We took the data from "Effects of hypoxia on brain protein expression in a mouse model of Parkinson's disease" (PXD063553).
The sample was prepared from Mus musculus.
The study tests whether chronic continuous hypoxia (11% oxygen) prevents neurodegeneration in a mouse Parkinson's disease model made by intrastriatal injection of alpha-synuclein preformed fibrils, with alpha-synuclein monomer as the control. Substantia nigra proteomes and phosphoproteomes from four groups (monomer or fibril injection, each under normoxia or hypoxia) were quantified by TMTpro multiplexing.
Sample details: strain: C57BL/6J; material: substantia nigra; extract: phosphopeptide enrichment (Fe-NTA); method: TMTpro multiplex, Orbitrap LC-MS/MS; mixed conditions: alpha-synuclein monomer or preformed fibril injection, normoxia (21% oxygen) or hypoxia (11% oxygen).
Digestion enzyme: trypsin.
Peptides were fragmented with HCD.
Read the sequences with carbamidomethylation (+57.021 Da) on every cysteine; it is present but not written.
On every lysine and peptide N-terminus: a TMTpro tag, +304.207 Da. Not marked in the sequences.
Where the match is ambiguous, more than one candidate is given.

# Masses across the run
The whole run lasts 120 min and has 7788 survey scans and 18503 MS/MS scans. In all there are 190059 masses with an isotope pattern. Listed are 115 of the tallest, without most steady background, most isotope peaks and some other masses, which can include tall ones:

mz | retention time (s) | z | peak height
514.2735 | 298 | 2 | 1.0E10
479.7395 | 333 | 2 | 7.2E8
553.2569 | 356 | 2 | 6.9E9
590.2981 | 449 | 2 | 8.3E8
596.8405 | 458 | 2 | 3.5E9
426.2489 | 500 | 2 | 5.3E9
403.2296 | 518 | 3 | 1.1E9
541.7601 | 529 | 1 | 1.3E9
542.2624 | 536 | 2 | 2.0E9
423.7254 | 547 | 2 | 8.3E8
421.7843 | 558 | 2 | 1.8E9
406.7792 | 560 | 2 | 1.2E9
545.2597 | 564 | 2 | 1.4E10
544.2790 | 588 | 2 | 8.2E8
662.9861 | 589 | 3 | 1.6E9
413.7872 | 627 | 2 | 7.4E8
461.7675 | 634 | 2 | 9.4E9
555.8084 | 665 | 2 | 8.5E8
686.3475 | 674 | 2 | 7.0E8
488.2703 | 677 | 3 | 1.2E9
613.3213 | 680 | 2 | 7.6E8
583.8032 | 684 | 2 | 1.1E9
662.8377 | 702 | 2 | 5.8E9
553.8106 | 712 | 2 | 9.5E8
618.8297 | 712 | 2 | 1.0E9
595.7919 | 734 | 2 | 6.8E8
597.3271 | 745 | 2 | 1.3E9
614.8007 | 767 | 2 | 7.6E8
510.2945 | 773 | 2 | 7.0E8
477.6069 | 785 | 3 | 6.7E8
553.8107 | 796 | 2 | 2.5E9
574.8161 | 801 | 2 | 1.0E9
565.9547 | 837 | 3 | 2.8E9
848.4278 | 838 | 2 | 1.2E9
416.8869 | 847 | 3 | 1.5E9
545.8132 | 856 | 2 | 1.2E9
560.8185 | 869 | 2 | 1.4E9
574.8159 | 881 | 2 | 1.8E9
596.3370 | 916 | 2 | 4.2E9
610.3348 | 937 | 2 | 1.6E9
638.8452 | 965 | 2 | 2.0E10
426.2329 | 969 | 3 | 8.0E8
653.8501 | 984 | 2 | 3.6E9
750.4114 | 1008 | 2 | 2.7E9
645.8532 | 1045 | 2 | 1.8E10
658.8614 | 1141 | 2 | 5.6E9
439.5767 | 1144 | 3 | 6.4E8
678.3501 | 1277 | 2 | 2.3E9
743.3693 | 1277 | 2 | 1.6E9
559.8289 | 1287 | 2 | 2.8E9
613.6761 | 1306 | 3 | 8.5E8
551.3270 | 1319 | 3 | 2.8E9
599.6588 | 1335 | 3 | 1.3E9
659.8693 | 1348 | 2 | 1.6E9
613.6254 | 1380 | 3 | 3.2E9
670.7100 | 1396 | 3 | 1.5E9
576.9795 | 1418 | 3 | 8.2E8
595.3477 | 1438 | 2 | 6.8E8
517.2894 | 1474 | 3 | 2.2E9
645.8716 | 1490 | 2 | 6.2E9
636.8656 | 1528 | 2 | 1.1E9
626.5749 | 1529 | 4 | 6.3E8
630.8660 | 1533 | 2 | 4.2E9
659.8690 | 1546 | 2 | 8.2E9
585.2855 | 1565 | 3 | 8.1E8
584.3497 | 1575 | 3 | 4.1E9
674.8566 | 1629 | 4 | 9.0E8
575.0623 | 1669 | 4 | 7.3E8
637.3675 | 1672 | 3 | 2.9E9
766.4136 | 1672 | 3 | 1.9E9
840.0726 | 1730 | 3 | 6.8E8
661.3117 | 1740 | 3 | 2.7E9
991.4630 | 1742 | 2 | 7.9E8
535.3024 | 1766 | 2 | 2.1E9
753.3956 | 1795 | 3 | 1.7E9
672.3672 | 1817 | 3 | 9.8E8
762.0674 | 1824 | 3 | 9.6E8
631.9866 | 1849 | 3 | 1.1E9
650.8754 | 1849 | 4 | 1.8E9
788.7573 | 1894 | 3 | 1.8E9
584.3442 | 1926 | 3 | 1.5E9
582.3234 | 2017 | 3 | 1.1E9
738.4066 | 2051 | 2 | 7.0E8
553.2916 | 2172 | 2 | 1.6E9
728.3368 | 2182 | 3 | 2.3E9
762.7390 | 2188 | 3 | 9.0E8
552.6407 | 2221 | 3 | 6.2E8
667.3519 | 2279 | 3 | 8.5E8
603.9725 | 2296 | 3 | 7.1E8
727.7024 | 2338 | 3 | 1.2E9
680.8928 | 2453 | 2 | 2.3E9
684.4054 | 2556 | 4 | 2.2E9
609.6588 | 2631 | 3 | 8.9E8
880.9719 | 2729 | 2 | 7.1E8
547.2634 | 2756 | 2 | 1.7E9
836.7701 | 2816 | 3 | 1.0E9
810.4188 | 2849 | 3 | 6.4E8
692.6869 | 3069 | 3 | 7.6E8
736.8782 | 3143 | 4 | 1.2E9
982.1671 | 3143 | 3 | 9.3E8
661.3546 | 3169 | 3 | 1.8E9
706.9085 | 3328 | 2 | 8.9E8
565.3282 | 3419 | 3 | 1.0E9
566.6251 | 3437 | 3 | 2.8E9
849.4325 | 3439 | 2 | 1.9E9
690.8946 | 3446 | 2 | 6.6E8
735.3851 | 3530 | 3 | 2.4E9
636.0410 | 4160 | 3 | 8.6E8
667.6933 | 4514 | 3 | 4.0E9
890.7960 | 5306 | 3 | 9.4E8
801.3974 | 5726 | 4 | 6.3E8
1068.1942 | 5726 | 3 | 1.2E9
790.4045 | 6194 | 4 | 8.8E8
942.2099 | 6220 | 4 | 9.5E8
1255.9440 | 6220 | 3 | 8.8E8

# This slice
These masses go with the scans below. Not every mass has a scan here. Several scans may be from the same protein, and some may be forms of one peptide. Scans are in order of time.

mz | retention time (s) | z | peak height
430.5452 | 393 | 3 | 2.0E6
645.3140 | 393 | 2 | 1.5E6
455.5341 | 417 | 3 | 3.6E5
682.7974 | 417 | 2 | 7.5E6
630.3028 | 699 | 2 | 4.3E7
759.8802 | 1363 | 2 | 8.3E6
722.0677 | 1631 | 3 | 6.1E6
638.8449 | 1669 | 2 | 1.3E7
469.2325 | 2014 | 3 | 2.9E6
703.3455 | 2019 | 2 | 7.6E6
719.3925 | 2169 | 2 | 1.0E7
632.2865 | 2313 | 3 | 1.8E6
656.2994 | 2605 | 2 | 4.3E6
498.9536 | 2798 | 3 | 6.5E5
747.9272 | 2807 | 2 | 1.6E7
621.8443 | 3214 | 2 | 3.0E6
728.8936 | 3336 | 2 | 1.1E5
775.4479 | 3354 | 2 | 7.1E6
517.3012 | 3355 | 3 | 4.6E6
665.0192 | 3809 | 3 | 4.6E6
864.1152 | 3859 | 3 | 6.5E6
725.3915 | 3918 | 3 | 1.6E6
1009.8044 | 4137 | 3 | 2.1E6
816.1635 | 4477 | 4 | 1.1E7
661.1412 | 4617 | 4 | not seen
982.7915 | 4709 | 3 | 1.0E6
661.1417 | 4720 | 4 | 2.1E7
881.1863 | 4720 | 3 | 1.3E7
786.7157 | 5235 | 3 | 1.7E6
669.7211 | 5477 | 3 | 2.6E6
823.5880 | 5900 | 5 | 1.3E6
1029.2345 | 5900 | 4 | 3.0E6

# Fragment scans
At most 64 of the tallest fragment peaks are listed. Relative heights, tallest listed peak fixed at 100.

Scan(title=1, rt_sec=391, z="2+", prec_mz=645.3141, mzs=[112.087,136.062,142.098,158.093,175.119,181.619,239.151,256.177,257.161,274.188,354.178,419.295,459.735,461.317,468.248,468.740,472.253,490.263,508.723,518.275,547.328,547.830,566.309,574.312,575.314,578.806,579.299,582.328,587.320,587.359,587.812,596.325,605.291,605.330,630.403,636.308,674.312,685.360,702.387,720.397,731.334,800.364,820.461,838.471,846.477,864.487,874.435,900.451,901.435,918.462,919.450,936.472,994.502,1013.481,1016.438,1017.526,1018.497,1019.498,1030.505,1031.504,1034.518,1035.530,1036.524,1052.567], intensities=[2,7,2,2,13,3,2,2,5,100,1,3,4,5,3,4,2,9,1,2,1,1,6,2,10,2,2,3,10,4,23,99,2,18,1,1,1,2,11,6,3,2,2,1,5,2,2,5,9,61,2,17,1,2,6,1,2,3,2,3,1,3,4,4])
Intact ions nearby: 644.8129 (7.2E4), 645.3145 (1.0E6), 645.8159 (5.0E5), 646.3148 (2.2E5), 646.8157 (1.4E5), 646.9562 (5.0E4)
Interpretation: RGS(ph)DTDVR
ID confidence: very strong
Peak identities: 175.12 (y1), 274.19 (y2), 490.26 (y4), 605.29 (y5), 461.32 (b1), 800.36 (b4), 1016.44 (b6), 508.72 (b6++), 158.09 (y1-NH3), 256.18 (y2-H2O), 257.16 (y2-NH3), 472.25 (y4-H2O), 674.31 (y6-H3PO4), 731.33 (y7-H3PO4), 587.36 (b3-H3PO4), 702.39 (b4-H3PO4), 918.46 (b6-H3PO4), 459.74 (b6-H3PO4++), 1017.53 (b7-H3PO4), 596.33 (precursor-H3PO4++), 636.31 (precursor-H2O++), 112.09 (immonium R-NH3)

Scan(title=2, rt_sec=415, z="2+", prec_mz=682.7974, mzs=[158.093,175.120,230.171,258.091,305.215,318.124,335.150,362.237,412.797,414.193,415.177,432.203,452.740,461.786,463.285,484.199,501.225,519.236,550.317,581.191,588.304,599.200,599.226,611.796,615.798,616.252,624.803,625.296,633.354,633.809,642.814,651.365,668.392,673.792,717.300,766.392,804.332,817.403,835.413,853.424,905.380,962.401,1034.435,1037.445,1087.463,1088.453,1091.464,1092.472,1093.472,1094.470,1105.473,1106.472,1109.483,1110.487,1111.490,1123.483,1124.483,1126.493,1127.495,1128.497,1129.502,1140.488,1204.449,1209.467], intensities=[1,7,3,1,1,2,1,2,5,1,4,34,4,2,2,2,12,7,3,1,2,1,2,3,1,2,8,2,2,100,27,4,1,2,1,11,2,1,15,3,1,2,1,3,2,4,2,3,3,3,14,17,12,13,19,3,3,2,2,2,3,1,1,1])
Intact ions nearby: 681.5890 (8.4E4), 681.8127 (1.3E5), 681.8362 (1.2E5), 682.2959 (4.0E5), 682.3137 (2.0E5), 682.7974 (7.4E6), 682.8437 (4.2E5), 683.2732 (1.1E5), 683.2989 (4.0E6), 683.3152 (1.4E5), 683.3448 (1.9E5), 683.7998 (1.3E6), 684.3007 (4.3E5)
Interpretation: GTSTDS(ph)PCR
ID confidence: very strong
Peak identities: 175.12 (y1), 335.15 (y2), 432.20 (y3), 599.20 (y4), 362.24 (b1), 463.29 (b2), 550.32 (b3), 651.37 (b4), 766.39 (b5), 158.09 (y1-NH3), 318.12 (y2-NH3), 414.19 (y3-H2O), 415.18 (y3-NH3), 501.23 (y4-H3PO4), 581.19 (y4-H2O), 616.25 (y5-H3PO4), 717.30 (y6-H3PO4), 804.33 (y7-H3PO4), 905.38 (y8-H3PO4), 633.35 (b4-H2O), 835.41 (b6-H3PO4), 633.81 (precursor-H3PO4++), 673.79 (precursor-H2O++), 258.09 (int PC), 305.22 (tag ion)

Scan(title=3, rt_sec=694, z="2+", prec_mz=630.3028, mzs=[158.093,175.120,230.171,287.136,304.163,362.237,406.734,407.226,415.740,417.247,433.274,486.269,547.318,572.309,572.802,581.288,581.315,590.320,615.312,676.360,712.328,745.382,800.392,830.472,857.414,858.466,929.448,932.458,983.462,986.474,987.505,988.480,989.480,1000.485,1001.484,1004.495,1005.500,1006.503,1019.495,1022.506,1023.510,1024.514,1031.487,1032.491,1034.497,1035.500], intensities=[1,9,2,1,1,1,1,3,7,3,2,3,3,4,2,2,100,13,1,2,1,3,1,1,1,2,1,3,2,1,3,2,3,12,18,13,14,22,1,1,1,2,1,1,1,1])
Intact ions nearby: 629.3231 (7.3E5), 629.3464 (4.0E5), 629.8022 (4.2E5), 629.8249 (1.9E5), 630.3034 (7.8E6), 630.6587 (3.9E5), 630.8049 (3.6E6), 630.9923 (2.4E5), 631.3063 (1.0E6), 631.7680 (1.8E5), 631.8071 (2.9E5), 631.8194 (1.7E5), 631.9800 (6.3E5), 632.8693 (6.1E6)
Interpretation: GANES(ph)LER
ID confidence: very strong
Peak identities: 175.12 (y1), 304.16 (y2), 417.25 (y3), 362.24 (b1), 433.27 (b2), 547.32 (b3), 676.36 (b4), 158.09 (y1-NH3), 287.14 (y2-NH3), 486.27 (y4-H3PO4), 615.31 (y5-H3PO4), 800.39 (y7-H3PO4), 745.38 (b5-H3PO4), 858.47 (b6-H3PO4), 987.51 (b7-H3PO4), 581.32 (precursor-H3PO4++)

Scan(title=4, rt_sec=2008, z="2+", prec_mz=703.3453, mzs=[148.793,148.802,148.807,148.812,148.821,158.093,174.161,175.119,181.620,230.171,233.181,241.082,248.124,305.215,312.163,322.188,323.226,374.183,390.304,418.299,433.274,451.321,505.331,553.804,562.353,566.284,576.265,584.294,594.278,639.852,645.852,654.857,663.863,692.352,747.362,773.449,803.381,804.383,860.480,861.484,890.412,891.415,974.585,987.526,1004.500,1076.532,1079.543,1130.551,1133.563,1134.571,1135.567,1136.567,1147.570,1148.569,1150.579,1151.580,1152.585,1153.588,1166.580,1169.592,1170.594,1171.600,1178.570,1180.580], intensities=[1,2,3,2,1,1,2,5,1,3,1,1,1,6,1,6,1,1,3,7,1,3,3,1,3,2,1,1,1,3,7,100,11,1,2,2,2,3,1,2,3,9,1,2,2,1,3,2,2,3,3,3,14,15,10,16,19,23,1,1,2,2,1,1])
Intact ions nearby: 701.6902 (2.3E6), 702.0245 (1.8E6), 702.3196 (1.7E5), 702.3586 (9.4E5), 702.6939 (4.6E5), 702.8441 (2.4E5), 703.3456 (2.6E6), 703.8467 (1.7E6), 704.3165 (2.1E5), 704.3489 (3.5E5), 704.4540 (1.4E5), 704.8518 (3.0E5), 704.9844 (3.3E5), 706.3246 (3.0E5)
Interpretation: LSGPGGSGS(ph)FR
ID confidence: strong
Close rivals: LSGPGGS(ph)GSFR [very weak]
The peaks do not settle the modification site.
Peak identities, assuming the first: 175.12 (y1), 322.19 (y2), 418.30 (b1), 505.33 (b2), 562.35 (b3), 773.45 (b6), 860.48 (b7), 158.09 (y1-NH3), 803.38 (y9-H3PO4), 890.41 (y10-H3PO4), 390.30 (a1), 305.22 (tag ion)

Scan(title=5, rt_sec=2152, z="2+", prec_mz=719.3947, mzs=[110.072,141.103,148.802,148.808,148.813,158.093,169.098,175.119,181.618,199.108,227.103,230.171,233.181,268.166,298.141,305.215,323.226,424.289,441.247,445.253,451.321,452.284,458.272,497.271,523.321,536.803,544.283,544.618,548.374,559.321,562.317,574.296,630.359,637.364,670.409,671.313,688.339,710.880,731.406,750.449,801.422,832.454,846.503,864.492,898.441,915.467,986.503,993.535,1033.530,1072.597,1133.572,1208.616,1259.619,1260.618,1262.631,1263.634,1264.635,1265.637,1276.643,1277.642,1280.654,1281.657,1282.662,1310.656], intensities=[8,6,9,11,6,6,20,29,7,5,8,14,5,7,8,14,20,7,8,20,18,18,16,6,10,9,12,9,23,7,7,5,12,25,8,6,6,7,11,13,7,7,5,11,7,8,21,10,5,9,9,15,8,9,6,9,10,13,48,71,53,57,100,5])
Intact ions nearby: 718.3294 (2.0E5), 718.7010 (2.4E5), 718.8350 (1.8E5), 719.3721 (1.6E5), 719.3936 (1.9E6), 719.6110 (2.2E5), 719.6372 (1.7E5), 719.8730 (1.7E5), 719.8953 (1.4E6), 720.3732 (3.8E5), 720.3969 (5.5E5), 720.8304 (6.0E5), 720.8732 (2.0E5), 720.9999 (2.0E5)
Interpretation: FANLNEQAAR
ID confidence: very strong
Peak identities: 175.12 (y1), 445.25 (y4), 574.30 (y5), 688.34 (y6), 801.42 (y7), 915.47 (y8), 986.50 (y9), 452.28 (b1), 523.32 (b2), 637.36 (b3), 750.45 (b4), 864.49 (b5), 993.54 (b6), 158.09 (y1-NH3), 671.31 (y6-NH3), 898.44 (y8-NH3), 424.29 (a1), 710.88 (precursor-NH3++), 305.22 (tag ion)

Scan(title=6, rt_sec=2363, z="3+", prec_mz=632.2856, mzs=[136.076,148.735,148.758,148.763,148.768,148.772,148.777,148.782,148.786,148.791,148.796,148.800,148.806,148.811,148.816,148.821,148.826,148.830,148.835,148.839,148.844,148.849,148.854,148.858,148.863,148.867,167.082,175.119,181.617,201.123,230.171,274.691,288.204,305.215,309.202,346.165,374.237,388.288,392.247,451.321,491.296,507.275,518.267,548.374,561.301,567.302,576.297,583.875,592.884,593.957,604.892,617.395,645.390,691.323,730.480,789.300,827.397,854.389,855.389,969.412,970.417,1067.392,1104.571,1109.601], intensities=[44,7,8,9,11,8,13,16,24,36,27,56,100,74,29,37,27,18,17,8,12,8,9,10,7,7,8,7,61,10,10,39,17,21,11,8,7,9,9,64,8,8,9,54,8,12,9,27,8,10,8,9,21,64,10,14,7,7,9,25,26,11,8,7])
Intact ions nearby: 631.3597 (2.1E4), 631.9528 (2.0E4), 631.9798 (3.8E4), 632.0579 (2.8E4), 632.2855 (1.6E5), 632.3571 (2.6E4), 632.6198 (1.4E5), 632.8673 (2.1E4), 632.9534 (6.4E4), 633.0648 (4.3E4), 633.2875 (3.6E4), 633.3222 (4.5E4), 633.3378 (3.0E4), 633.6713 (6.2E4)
Interpretation: SDS(ph)DYDLS(ph)PK
ID confidence: very strong
Peak identities: 451.32 (y1), 548.37 (y2), 274.69 (y2++), 392.25 (b1), 507.28 (b2), 789.30 (b4), 1067.39 (b6), 617.40 (y3-H3PO4), 309.20 (y3-H3PO4++), 730.48 (y4-H3PO4), 576.30 (b3-H3PO4), 691.32 (b4-H3PO4), 854.39 (b5-H3PO4), 969.41 (b6-H3PO4), 136.08 (immonium Y), 305.22 (tag ion), 970.42 (b6-H3PO4 13C)

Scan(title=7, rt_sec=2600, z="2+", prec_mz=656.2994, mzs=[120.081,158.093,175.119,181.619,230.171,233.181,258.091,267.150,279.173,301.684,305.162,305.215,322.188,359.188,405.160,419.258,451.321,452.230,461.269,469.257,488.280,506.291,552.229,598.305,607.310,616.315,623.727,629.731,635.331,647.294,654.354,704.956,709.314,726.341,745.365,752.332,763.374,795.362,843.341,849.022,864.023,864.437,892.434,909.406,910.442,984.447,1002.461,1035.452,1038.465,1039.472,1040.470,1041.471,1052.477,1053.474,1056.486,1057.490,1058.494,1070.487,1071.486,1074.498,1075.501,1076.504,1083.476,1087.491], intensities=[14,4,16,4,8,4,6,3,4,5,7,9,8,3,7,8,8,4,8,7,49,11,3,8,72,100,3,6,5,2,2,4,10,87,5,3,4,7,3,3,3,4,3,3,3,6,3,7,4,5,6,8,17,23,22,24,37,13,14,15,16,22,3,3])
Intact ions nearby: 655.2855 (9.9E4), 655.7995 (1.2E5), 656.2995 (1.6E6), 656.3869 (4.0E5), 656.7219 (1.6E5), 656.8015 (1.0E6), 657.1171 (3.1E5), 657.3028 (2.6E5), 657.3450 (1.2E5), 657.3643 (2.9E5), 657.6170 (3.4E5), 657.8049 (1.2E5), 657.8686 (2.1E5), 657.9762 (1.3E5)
Interpretation: NS(ph)PCFFR
ID confidence: very strong
Peak identities: 175.12 (y1), 322.19 (y2), 469.26 (y3), 726.34 (y5), 419.26 (b1), 843.34 (b4), 158.09 (y1-NH3), 305.16 (y2-NH3), 452.23 (y3-NH3), 709.31 (y5-NH3), 795.36 (y6-H3PO4), 488.28 (b2-H3PO4), 745.37 (b4-H3PO4), 892.43 (b5-H3PO4), 607.31 (precursor-H3PO4++), 647.29 (precursor-H2O++), 405.16 (int PCF), 552.23 (int PCFF), 120.08 (immonium F), 305.22 (tag ion)

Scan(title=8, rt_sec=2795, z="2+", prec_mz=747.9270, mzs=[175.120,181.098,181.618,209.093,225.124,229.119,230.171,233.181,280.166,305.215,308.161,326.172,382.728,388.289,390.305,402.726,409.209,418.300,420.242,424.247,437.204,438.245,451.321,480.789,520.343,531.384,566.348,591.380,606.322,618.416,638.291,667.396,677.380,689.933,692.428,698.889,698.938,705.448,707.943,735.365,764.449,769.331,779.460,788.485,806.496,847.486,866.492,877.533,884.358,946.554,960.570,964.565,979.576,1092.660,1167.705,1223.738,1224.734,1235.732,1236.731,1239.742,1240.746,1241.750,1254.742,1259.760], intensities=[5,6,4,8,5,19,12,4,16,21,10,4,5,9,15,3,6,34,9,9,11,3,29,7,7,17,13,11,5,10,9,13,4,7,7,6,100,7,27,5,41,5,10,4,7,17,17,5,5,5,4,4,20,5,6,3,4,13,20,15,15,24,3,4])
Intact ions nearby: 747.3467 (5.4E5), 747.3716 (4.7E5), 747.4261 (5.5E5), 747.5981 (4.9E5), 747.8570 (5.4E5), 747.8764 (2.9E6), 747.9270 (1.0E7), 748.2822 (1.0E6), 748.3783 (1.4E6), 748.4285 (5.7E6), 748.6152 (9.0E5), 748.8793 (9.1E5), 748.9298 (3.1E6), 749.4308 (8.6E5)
Interpretation: ILSSTAS(ph)K
ID confidence: very strong
Peak identities: 451.32 (y1), 418.30 (b1), 531.38 (b2), 618.42 (b3), 705.45 (b4), 806.50 (b5), 877.53 (b6), 520.34 (y2-H3PO4), 591.38 (y3-H3PO4), 692.43 (y4-H3PO4), 779.46 (y5-H3PO4), 866.49 (y6-H3PO4), 979.58 (y7-H3PO4), 788.49 (b5-H2O), 946.55 (b7-H3PO4), 390.31 (a1), 698.94 (precursor-H3PO4++), 305.22 (tag ion)

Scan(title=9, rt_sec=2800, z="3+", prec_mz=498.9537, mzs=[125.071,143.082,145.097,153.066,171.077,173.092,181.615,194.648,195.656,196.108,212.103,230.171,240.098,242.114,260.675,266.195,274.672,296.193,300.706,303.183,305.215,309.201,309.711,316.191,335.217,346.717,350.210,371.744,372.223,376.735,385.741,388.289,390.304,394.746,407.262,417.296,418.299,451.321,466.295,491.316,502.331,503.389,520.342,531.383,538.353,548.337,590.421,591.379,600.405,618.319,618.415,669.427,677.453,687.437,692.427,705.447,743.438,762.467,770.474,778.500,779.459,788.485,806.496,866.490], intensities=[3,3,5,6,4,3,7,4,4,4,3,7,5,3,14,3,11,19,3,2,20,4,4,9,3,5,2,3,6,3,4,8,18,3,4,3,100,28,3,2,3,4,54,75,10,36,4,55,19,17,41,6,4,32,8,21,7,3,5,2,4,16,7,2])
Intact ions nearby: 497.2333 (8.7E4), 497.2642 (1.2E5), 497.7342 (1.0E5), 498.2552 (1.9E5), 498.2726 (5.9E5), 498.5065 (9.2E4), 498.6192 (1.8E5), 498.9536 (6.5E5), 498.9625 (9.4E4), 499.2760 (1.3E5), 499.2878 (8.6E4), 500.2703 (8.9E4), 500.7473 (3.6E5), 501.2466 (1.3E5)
The same neutral mass as scan 8, in a different charge state and at about the same time. The peaks in common include scan 8's b1, b2, b3, b4, b5 and y1.
Interpretation: ILSSTAS(ph)K
ID confidence: very strong
Peak identities: 451.32 (y1), 618.32 (y2), 418.30 (b1), 531.38 (b2), 618.42 (b3), 705.45 (b4), 806.50 (b5), 520.34 (y2-H3PO4), 260.68 (y2-H3PO4++), 591.38 (y3-H3PO4), 296.19 (y3-H3PO4++), 692.43 (y4-H3PO4), 346.72 (y4-H3PO4++), 779.46 (y5-H3PO4), 866.49 (y6-H3PO4), 600.41 (b3-H2O), 687.44 (b4-H2O), 788.49 (b5-H2O), 390.30 (a1), 503.39 (a2), 590.42 (a3), 677.45 (a4), 778.50 (a5), 466.30 (precursor-H3PO4+++), 145.10 (int TA-CO), 173.09 (int TA), 305.22 (tag ion)

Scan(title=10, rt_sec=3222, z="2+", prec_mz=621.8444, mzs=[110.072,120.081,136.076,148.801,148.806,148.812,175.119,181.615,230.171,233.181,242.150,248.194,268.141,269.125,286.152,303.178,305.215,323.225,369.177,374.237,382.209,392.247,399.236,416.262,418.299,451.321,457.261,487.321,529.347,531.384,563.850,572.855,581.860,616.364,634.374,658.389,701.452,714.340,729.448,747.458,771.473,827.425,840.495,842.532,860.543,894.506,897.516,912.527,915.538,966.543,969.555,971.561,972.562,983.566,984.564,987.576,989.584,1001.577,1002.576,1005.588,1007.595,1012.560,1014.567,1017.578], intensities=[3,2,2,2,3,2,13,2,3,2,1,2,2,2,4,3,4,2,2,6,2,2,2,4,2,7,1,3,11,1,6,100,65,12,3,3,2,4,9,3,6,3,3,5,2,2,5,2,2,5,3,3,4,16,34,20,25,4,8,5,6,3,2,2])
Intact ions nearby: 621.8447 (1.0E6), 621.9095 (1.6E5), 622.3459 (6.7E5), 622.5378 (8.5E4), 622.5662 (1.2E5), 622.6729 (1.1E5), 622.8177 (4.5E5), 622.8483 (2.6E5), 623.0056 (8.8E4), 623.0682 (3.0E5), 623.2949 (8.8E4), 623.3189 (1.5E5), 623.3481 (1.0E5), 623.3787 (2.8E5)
Interpretation: S(ph)LEILQR
ID confidence: very strong
Peak identities: 175.12 (y1), 303.18 (y2), 416.26 (y3), 529.35 (y4), 658.39 (y5), 771.47 (y6), 714.34 (b3), 827.43 (b4), 286.15 (y2-NH3), 399.24 (y3-NH3), 487.32 (b2-H3PO4), 616.36 (b3-H3PO4), 729.45 (b4-H3PO4), 842.53 (b5-H3PO4), 572.86 (precursor-H3PO4++), 305.22 (tag ion)

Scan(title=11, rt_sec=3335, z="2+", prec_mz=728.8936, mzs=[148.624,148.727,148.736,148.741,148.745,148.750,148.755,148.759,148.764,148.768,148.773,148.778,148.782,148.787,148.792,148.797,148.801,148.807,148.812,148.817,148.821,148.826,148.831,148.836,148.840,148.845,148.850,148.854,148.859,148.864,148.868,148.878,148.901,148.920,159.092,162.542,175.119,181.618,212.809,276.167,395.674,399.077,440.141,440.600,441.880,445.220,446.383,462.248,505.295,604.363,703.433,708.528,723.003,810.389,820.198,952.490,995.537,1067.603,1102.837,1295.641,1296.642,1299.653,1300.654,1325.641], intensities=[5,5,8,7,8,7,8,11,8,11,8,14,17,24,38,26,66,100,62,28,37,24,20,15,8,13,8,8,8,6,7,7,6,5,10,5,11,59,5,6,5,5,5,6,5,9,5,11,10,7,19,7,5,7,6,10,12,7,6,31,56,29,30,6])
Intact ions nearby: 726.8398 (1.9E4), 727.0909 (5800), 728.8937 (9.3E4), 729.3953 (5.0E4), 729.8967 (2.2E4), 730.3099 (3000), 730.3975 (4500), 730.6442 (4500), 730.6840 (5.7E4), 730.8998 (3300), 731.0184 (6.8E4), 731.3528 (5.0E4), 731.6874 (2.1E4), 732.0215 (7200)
Interpretation: AEVVYEWTR
ID confidence: strong
Peak identities: 175.12 (y1), 276.17 (y2), 462.25 (y3), 952.49 (y7), 505.30 (b2), 604.36 (b3), 703.43 (b4), 995.54 (b6), 445.22 (y3-NH3), 159.09 (immonium W)

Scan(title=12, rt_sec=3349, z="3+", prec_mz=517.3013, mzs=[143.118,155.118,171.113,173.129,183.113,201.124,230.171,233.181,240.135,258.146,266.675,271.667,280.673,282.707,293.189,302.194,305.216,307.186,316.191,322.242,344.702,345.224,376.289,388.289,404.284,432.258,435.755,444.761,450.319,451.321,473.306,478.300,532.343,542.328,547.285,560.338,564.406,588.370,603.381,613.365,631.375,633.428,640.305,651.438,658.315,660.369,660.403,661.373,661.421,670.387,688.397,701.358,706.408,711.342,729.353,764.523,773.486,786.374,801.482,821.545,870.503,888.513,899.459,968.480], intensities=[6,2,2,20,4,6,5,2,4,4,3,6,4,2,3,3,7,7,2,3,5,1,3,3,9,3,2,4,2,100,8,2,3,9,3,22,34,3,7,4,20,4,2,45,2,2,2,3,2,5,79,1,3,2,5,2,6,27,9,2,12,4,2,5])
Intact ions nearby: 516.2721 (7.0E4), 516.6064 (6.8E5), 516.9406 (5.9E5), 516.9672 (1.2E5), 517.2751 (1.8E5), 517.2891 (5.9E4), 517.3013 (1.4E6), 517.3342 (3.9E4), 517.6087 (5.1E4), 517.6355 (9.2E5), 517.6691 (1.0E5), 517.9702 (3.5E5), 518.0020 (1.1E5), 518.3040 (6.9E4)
Interpretation: VS(ph)SAGLSLK
ID confidence: very strong
Peak identities: 451.32 (y1), 564.41 (y2), 282.71 (y2++), 651.44 (y3), 764.52 (y4), 821.55 (y5), 404.28 (b1), 658.32 (b3), 729.35 (b4), 786.37 (b5), 899.46 (b6), 633.43 (y3-H2O), 473.31 (b2-H3PO4), 560.34 (b3-H3PO4), 640.31 (b3-H2O), 631.38 (b4-H3PO4), 711.34 (b4-H2O), 688.40 (b5-H3PO4), 801.48 (b6-H3PO4), 888.51 (b7-H3PO4), 968.48 (b7-H2O), 376.29 (a1), 701.36 (a4), 143.12 (int GL-CO), 171.11 (int GL), 173.13 (int LS-CO), 183.11 (int LS-H2O), 201.12 (int LS), 240.14 (int GLS-H2O), 258.15 (int GLS), 305.22 (tag ion)

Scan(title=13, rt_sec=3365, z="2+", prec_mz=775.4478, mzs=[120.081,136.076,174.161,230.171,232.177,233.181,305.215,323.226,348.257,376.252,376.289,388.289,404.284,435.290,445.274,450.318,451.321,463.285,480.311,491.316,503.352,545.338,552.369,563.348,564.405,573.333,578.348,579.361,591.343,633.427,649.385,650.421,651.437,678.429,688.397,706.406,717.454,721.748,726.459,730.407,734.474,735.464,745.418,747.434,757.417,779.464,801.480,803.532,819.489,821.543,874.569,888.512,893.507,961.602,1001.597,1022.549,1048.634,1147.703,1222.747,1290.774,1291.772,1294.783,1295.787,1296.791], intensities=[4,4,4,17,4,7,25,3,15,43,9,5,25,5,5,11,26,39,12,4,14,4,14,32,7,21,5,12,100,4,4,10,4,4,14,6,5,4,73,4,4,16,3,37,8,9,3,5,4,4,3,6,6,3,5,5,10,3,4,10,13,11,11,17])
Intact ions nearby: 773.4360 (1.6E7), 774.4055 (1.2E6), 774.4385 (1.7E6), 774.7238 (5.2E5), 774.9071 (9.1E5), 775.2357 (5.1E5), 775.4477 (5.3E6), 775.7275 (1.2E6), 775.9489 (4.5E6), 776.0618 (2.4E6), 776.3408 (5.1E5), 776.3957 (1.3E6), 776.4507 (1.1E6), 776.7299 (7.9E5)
Same neutral mass as scan 12, at another charge and at about the same time. A modification may sit on another residue here, which would move the fragments between the two sites. Shared peaks include that scan's b1, y1 and y2.
Interpretation: VSSAGLS(ph)LK
ID confidence: very strong
Peak identities: 451.32 (y1), 564.41 (y2), 404.28 (b1), 491.32 (b2), 578.35 (b3), 649.39 (b4), 706.41 (b5), 819.49 (b6), 633.43 (y3-H3PO4), 803.53 (y5-H3PO4), 874.57 (y6-H3PO4), 961.60 (y7-H3PO4), 1048.63 (y8-H3PO4), 688.40 (b5-H2O), 801.48 (b6-H2O), 888.51 (b7-H3PO4), 1001.60 (b8-H3PO4), 376.29 (a1), 726.46 (precursor-H3PO4++), 305.22 (tag ion)

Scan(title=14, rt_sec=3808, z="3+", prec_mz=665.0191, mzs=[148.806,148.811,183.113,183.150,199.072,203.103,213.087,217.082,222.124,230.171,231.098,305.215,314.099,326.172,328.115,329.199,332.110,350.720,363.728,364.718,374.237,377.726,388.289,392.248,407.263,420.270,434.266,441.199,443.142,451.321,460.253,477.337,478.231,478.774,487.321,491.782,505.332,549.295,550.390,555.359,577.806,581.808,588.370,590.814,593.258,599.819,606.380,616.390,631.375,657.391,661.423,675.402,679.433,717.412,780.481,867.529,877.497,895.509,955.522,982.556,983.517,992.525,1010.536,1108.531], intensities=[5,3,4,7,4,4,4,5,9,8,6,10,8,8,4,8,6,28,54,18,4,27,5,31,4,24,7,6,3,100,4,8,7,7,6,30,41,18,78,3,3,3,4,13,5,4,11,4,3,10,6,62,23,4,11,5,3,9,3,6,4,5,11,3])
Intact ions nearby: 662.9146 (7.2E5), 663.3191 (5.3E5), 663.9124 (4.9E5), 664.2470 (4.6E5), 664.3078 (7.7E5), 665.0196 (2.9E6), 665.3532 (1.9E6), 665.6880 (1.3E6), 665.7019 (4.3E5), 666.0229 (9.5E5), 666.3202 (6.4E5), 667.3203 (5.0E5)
Interpretation: SLTS(ph)PLDDTEVK
ID confidence: very strong
Peak identities: 451.32 (y1), 550.39 (y2), 679.43 (y3), 780.48 (y4), 895.51 (y5), 1010.54 (y6), 392.25 (b1), 505.33 (b2), 606.38 (b3), 983.52 (b6), 661.42 (y3-H2O), 877.50 (y5-H2O), 992.53 (y6-H2O), 487.32 (b2-H2O), 588.37 (b3-H2O), 675.40 (b4-H3PO4), 477.34 (a2), 955.52 (a6), 199.07 (int DT-H2O), 203.10 (int TE-CO), 213.09 (int TE-H2O), 217.08 (int DT), 231.10 (int TE), 314.10 (int DDT-H2O), 326.17 (int PLD), 332.11 (int DDT), 441.20 (int PLDD), 305.22 (tag ion)

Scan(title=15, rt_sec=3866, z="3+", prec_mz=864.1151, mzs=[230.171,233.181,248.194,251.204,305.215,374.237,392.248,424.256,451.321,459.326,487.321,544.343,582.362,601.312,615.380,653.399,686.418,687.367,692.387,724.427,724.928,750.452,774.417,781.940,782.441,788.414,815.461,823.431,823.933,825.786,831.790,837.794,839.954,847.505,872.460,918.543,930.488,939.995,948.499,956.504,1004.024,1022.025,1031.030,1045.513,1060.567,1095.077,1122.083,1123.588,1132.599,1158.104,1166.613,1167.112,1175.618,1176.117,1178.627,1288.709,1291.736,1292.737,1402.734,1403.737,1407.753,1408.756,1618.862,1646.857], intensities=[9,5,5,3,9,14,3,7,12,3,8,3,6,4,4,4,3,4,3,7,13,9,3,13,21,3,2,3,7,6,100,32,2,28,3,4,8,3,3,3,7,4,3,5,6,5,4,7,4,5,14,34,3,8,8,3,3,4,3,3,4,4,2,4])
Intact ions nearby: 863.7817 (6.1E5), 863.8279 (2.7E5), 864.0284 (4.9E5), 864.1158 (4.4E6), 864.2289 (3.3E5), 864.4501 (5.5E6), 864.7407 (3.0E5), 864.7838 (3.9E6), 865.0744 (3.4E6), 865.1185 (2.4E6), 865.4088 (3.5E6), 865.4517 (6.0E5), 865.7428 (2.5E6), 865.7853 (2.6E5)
Interpretation: S(ph)IGAAEDDRPYLAPPAMK
ID confidence: very strong
Peak identities: 451.32 (y1), 582.36 (y2), 653.40 (y3), 750.45 (y4), 847.51 (y5), 424.26 (y5++), 918.54 (y6), 1291.74 (y9), 724.43 (y10++), 781.94 (y11++), 487.32 (b2-H3PO4), 544.34 (b3-H3PO4), 615.38 (b4-H3PO4), 686.42 (b5-H3PO4), 815.46 (b6-H3PO4), 930.49 (b7-H3PO4), 1045.51 (b8-H3PO4), 601.31 (b9-H3PO4++), 823.43 (b13-H3PO4++), 305.22 (tag ion), 782.44 (y11++ 13C), 1292.74 (y9 13C)

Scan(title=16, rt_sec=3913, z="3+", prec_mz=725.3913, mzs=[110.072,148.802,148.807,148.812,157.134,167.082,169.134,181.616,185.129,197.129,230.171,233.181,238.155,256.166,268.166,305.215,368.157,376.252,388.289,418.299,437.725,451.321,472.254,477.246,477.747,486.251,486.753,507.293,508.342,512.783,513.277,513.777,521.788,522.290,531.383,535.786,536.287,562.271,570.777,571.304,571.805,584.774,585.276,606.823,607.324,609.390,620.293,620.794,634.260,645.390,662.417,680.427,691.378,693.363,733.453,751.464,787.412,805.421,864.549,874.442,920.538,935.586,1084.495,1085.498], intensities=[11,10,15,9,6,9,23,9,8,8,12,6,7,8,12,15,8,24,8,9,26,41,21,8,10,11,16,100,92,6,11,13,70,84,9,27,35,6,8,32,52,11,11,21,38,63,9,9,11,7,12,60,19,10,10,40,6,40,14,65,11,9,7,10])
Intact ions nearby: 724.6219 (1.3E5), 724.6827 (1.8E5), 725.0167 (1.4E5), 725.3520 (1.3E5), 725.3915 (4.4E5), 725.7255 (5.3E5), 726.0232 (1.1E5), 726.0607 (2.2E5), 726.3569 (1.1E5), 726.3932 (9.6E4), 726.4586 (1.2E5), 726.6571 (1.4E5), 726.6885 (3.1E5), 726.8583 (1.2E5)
Interpretation: AMPSNS(ph)PVAALAATGK
ID confidence: very strong
Peak identities: 451.32 (y1), 508.34 (y2), 609.39 (y3), 680.43 (y4), 751.46 (y5), 864.55 (y6), 935.59 (y7), 376.25 (b1), 507.29 (b2), 691.38 (b4), 805.42 (b5), 662.42 (y4-H2O), 733.45 (y5-H2O), 787.41 (b5-H2O), 874.44 (b6-H3PO4), 157.13 (int AL-CO), 169.13 (int PV-CO), 185.13 (int AL), 197.13 (int PV), 256.17 (int AAL), 268.17 (int PVA), 305.22 (tag ion)

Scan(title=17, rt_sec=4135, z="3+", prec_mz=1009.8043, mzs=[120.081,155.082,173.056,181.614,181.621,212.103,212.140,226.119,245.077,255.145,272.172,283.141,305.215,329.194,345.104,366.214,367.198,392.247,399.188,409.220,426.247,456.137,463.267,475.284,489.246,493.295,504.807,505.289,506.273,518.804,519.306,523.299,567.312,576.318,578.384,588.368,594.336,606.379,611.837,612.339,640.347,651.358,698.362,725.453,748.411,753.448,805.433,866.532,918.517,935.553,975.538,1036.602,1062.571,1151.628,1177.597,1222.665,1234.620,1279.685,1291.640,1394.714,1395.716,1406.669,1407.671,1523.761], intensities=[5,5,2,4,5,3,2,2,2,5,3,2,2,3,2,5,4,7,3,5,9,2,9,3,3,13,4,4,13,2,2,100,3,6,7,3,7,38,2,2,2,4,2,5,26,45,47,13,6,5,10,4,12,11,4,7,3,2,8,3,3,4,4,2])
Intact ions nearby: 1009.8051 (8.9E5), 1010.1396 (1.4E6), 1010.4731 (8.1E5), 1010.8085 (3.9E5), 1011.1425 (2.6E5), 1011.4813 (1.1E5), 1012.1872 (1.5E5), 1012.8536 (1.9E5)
Interpretation: STLFLS(ph)TDAGDEDGGDSGLGPGAPPGPR
ID confidence: strong
Close rivals: STLFLST(ph)DAGDEDGGDSGLGPGAPPGPR [very weak]
The peaks do not settle the modification site.
Peak identities, assuming the first: 272.17 (y2), 329.19 (y3), 426.25 (y4), 523.30 (y5), 594.34 (y6), 651.36 (y7), 748.41 (y8), 805.43 (y9), 918.52 (y10), 975.54 (y11), 1062.57 (y12), 1177.60 (y13), 1234.62 (y14), 1291.64 (y15), 1406.67 (y16), 392.25 (b1), 493.30 (b2), 606.38 (b3), 753.45 (b4), 866.53 (b5), 255.15 (y2-NH3), 409.22 (y4-NH3), 506.27 (y5-NH3), 475.28 (b2-H2O), 588.37 (b3-H2O), 935.55 (b6-H3PO4), 1036.60 (b7-H3PO4), 1151.63 (b8-H3PO4), 1222.67 (b9-H3PO4), 1279.69 (b10-H3PO4), 1394.71 (b11-H3PO4), 1523.76 (b12-H3PO4), 578.38 (a3), 725.45 (a4), 155.08 (int GP), 173.06 (int GD), 212.10 (int GPG), 226.12 (int PGA), 245.08 (int DE), 283.14 (int GPGA), 345.10 (int DGGD), 120.08 (immonium F), 305.22 (tag ion), 1395.72 (b11-H3PO4 13C), 1407.67 (y16 13C)

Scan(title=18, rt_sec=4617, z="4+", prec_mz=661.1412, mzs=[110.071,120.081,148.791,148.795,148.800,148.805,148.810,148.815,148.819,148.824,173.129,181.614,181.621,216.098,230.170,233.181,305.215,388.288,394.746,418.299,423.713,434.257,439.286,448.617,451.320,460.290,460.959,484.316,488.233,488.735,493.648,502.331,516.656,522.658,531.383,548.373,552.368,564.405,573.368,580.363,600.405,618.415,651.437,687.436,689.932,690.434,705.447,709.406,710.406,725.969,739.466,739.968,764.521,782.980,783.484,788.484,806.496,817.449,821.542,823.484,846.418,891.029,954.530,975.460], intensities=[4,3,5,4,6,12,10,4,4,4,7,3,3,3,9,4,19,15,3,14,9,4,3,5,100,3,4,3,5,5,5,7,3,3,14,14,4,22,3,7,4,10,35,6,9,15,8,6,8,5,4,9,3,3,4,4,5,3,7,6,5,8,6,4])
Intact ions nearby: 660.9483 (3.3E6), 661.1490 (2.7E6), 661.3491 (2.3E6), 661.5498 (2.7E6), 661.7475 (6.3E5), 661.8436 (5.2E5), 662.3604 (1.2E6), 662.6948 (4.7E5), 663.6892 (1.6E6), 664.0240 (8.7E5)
Against scan 12, the neutral mass is about 1091.65 Da heavier. Shared peaks include scan 12's y1, y2, y3, y4 and y5.
Interpretation: ILSSTAS(ph)KVSSAGLSLK
ID confidence: moderate
Close rivals: ILSST(ph)ASKVSSAGLSLK [very weak]; ILSS(ph)TASKVSSAGLSLK [very weak]
The peaks do not settle the modification site.
Peak identities, assuming the first: 451.32 (y1), 564.41 (y2), 651.44 (y3), 764.52 (y4), 821.54 (y5), 418.30 (b1), 531.38 (b2), 618.42 (b3), 705.45 (b4), 806.50 (b5), 600.41 (b3-H2O), 687.44 (b4-H2O), 788.48 (b5-H2O), 689.93 (b8-H3PO4++), 739.47 (b9-H3PO4++), 782.98 (b10-H3PO4++), 216.10 (int SAG), 305.22 (tag ion), 690.43 (b8-H3PO4++ 13C), 783.48 (b10-H3PO4++ 13C)

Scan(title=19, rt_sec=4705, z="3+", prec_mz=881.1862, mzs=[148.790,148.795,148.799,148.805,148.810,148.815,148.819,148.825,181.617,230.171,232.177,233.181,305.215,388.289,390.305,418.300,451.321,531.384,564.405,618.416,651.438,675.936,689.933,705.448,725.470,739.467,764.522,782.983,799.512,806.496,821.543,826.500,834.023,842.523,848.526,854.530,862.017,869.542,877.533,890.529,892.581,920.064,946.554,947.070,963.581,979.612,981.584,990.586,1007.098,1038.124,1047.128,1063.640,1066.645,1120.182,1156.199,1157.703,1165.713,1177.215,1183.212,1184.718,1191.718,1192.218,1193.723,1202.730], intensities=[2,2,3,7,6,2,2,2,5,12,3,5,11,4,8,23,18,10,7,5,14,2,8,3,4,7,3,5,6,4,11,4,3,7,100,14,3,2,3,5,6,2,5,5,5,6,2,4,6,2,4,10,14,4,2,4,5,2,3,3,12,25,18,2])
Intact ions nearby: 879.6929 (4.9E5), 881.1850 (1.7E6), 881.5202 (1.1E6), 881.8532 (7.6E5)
Compared with scan 12, the neutral mass is about 1091.65 Da heavier. Shared peaks include scan 12's y1, y2, y3, y4 and y5.
Interpretation: ILSSTAS(ph)KVSSAGLSLK
ID confidence: very strong
Peak identities: 451.32 (y1), 564.41 (y2), 651.44 (y3), 764.52 (y4), 821.54 (y5), 892.58 (y6), 979.61 (y7), 1066.65 (y8), 1165.71 (y9), 799.51 (y10++), 418.30 (b1), 531.38 (b2), 618.42 (b3), 705.45 (b4), 806.50 (b5), 877.53 (b6), 834.02 (y11-H3PO4++), 869.54 (y12-H3PO4++), 920.06 (y13-H3PO4++), 963.58 (y14-H3PO4++), 1007.10 (y15-H3PO4++), 1063.64 (y16-H3PO4++), 946.55 (b7-H3PO4), 689.93 (b8-H3PO4++), 739.47 (b9-H3PO4++), 782.98 (b10-H3PO4++), 826.50 (b11-H3PO4++), 862.02 (b12-H3PO4++), 890.53 (b13-H3PO4++), 947.07 (b14-H3PO4++), 990.59 (b15-H3PO4++), 1047.13 (b16-H3PO4++), 390.31 (a1), 848.53 (precursor-H3PO4+++), 305.22 (tag ion)

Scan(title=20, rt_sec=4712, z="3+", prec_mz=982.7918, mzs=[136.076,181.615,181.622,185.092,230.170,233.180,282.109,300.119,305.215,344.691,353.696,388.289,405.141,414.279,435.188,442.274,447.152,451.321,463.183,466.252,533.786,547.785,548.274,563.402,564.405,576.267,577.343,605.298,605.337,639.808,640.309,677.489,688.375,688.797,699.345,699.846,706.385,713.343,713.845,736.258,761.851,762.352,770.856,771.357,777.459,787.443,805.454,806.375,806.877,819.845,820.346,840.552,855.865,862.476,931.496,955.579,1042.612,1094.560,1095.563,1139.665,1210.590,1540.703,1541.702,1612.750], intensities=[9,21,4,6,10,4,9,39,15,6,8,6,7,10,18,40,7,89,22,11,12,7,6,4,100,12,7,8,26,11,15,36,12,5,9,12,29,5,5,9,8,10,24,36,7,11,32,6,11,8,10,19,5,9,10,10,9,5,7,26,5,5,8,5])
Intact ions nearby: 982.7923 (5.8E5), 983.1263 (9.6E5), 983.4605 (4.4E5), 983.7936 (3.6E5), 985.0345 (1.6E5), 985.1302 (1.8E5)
Interpretation: HYTVGS(ph)YDS(ph)FDAPSDYIIK
ID confidence: very strong
Peak identities: 451.32 (y1), 564.41 (y2), 677.49 (y3), 840.55 (y4), 955.58 (y5), 1042.61 (y6), 1139.67 (y7), 442.27 (b1), 605.34 (b2), 706.39 (b3), 353.70 (b3++), 805.45 (b4), 862.48 (b5), 688.38 (b3-H2O), 344.69 (b3-H2O++), 787.44 (b4-H2O), 931.50 (b6-H3PO4), 466.25 (b6-H3PO4++), 1094.56 (b7-H3PO4), 547.79 (b7-H3PO4++), 605.30 (b8-H3PO4++), 688.80 (b9-H3PO4++), 819.85 (b11-H3PO4++), 414.28 (a1), 577.34 (a2), 777.46 (a4), 185.09 (int PS), 282.11 (int PSD-H2O), 300.12 (int PSD), 463.18 (int PSDY), 576.27 (int PSDYI), 136.08 (immonium Y), 305.22 (tag ion), 820.35 (b11-H3PO4++ 13C), 1095.56 (b7-H3PO4 13C)

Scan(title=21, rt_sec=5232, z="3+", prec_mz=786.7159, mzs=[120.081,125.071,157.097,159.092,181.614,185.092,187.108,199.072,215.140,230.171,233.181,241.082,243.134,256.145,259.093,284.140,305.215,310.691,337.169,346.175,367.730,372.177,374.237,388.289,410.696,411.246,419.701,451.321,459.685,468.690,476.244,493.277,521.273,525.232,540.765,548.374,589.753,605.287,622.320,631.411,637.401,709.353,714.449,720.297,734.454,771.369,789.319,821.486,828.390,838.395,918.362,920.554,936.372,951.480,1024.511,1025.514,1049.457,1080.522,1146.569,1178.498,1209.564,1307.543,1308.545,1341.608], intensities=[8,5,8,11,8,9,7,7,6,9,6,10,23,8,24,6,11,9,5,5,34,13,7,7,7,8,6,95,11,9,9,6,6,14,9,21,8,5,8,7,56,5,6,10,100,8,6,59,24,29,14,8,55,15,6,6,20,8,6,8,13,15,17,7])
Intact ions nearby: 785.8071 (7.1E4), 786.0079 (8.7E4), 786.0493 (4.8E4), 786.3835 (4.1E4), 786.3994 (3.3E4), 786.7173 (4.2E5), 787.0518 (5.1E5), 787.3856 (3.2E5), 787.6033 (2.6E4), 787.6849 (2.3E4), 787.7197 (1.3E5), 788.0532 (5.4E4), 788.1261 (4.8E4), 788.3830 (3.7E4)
Interpretation: S(ph)M(ox)TSELEEMVSPWK
ID confidence: strong
Peak identities: 451.32 (y1), 637.40 (y2), 734.45 (y3), 367.73 (y3++), 821.49 (y4), 411.25 (y4++), 920.55 (y5), 720.30 (b3), 936.37 (b5), 1049.46 (b6), 1178.50 (b7), 1307.54 (b8), 310.69 (y2-NH3++), 521.27 (b2-H3PO4), 622.32 (b3-H3PO4), 709.35 (b4-H3PO4), 789.32 (b4-H2O), 838.40 (b5-H3PO4), 918.36 (b5-H2O), 951.48 (b6-H3PO4), 1080.52 (b7-H3PO4), 1209.56 (b8-H3PO4), 157.10 (int SP-CO), 185.09 (int SP), 187.11 (int VS), 215.14 (int EL-CO), 241.08 (int EE-H2O), 243.13 (int EL), 256.15 (int PW-CO), 259.09 (int EE), 284.14 (int PW), 372.18 (int ELE), 159.09 (immonium W), 305.22 (tag ion), 1308.55 (b8 13C)

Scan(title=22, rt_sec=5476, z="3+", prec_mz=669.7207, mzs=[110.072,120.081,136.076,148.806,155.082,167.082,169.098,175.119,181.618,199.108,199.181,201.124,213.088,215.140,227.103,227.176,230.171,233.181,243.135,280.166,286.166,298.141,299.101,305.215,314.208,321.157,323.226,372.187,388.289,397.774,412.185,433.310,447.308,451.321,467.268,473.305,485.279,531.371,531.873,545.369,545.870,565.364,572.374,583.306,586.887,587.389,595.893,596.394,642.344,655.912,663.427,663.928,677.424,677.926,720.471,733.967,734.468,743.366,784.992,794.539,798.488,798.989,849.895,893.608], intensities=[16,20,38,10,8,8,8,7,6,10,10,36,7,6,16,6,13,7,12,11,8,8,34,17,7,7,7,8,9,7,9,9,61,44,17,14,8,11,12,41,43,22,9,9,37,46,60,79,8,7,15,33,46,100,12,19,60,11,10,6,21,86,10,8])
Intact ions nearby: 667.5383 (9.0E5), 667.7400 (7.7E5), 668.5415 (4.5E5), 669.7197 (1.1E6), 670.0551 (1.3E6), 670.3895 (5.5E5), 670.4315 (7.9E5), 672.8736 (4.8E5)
Interpretation: GKVPVTYLELLS(ph)
ID confidence: very strong
Peak identities: 299.10 (y2), 412.19 (y3), 372.19 (y9+++), 794.54 (b2), 397.77 (b2++), 893.61 (b3), 447.31 (b3++), 545.37 (b5++), 595.89 (b6++), 677.42 (b7++), 733.97 (b8++), 798.49 (b9++), 201.12 (y2-H3PO4), 314.21 (y3-H3PO4), 586.89 (b6-H2O++), 136.08 (immonium Y), 305.22 (tag ion), 545.87 (b5++ 13C), 587.39 (b6-H2O++ 13C), 596.39 (b6++ 13C)

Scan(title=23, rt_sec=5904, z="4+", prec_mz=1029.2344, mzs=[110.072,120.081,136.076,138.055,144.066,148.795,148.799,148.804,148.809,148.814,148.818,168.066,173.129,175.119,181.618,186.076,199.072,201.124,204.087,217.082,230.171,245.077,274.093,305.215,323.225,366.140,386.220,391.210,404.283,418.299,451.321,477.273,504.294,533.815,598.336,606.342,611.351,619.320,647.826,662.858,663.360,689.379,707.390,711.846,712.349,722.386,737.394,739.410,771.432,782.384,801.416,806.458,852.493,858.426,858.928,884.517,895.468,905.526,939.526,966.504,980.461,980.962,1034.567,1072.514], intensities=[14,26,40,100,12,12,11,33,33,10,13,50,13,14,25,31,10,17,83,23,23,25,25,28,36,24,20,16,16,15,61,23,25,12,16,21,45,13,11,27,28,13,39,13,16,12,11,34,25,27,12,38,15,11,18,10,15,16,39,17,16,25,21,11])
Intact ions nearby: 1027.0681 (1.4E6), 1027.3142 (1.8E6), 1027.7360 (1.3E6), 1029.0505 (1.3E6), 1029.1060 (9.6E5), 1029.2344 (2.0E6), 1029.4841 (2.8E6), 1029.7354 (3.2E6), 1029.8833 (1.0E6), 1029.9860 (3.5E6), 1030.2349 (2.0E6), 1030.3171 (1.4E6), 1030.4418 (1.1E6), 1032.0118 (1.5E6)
Interpretation: LTHDIS(ph)LEEFEDEDLSEITDECGISLQCK
ID confidence: very strong
Peak identities: 451.32 (y1), 611.35 (y2), 739.41 (y3), 852.49 (y4), 939.53 (y5), 418.30 (b1), 771.43 (b4), 386.22 (b4++), 884.52 (b5), 711.85 (b9++), 722.39 (y3-NH3), 477.27 (b6-H3PO4++), 533.82 (b7-H3PO4++), 598.34 (b8-H3PO4++), 662.86 (b9-H3PO4++), 858.43 (b12-H3PO4++), 980.46 (b14-H3PO4++), 110.07 (immonium H), 120.08 (immonium F), 305.22 (tag ion), 663.36 (b9-H3PO4++ 13C), 712.35 (b9++ 13C), 858.93 (b12-H3PO4++ 13C), 980.96 (b14-H3PO4++ 13C)

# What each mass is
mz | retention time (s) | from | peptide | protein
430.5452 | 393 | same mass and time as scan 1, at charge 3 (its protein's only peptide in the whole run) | RGS(ph)DTDVR | Rock2 (rests on one peptide)
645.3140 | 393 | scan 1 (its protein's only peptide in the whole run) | RGS(ph)DTDVR | Rock2 (rests on one peptide)
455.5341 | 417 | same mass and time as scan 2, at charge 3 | GTSTDS(ph)PCR | Mapk8ip1
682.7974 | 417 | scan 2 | GTSTDS(ph)PCR | Mapk8ip1
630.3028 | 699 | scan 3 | GANES(ph)LER | Ina
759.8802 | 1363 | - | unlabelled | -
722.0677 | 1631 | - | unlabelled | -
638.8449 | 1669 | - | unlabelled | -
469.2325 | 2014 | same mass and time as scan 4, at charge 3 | LSGPGGSGS(ph)FR (site uncertain) | Ina
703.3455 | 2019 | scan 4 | LSGPGGSGS(ph)FR (site uncertain) | Ina
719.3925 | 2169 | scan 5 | FANLNEQAAR | Ina
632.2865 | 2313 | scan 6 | SDS(ph)DYDLS(ph)PK | Pde4b
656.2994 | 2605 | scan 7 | NS(ph)PCFFR | Pde4b
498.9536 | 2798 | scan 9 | ILSSTAS(ph)K | Ina
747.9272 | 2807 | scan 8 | ILSSTAS(ph)K | Ina
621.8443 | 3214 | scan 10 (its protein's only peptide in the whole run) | S(ph)LEILQR | Myo9a (rests on one peptide)
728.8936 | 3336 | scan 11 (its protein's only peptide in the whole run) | AEVVYEWTR | Gabra1 (rests on one peptide)
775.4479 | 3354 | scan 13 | VSSAGLS(ph)LK | Ina
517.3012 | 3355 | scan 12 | VS(ph)SAGLSLK | Ina
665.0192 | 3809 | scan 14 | SLTS(ph)PLDDTEVK | Vapb
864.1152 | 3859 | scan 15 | S(ph)IGAAEDDRPYLAPPAMK | Shank1
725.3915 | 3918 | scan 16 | AMPSNS(ph)PVAALAATGK | Vapb
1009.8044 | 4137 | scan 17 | STLFLS(ph)TDAGDEDGGDSGLGPGAPPGPR (site uncertain) | Shank1
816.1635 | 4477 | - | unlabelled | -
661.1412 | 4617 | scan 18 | ILSSTAS(ph)KVSSAGLSLK (site uncertain) | Ina
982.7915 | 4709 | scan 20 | HYTVGS(ph)YDS(ph)FDAPSDYIIK | Shank1
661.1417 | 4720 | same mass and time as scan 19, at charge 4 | ILSSTAS(ph)KVSSAGLSLK | Ina
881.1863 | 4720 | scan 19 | ILSSTAS(ph)KVSSAGLSLK | Ina
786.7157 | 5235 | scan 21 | S(ph)M(ox)TSELEEMVSPWK | Shank1
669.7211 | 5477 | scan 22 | GKVPVTYLELLS(ph) | Sh3glb2
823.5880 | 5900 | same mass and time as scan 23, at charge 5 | LTHDIS(ph)LEEFEDEDLSEITDECGISLQCK | Mapk8ip1
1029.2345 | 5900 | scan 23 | LTHDIS(ph)LEEFEDEDLSEITDECGISLQCK | Mapk8ip1

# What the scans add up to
- Scans 2 and 23: 2 peptides of C-Jun-amino-terminal kinase-interacting protein 1 (Mapk8ip1, Q9WVI9). These scans cover residues 34-62 and 226-234 of its 707 residues.
- Scans 3, 4, 5, 8, 9, 12, 13, 18 and 19: 6 peptides of Alpha-internexin (Ina, P46660). These scans cover residues 29-39, 291-300, 331-338 and 431-447 of its 501 residues.
- Scans 6 and 7: 2 peptides of Phosphodiesterase (Pde4b, Q8VBU5). These scans cover residues 53-59 and 123-132 of its 721 residues.
- Scans 14 and 16: 2 peptides of Vesicle-associated membrane protein-associated protein B (Vapb, Q9QY76). These scans cover residues 156-167 and 201-216 of its 243 residues.
- Scans 15, 17, 20 and 21: 4 peptides of SH3 and multiple ankyrin repeat domains protein 1 (Shank1, D3YZU5). These scans cover residues 633-651, 779-792, 889-906 and 1249-1276 of its 2158 residues.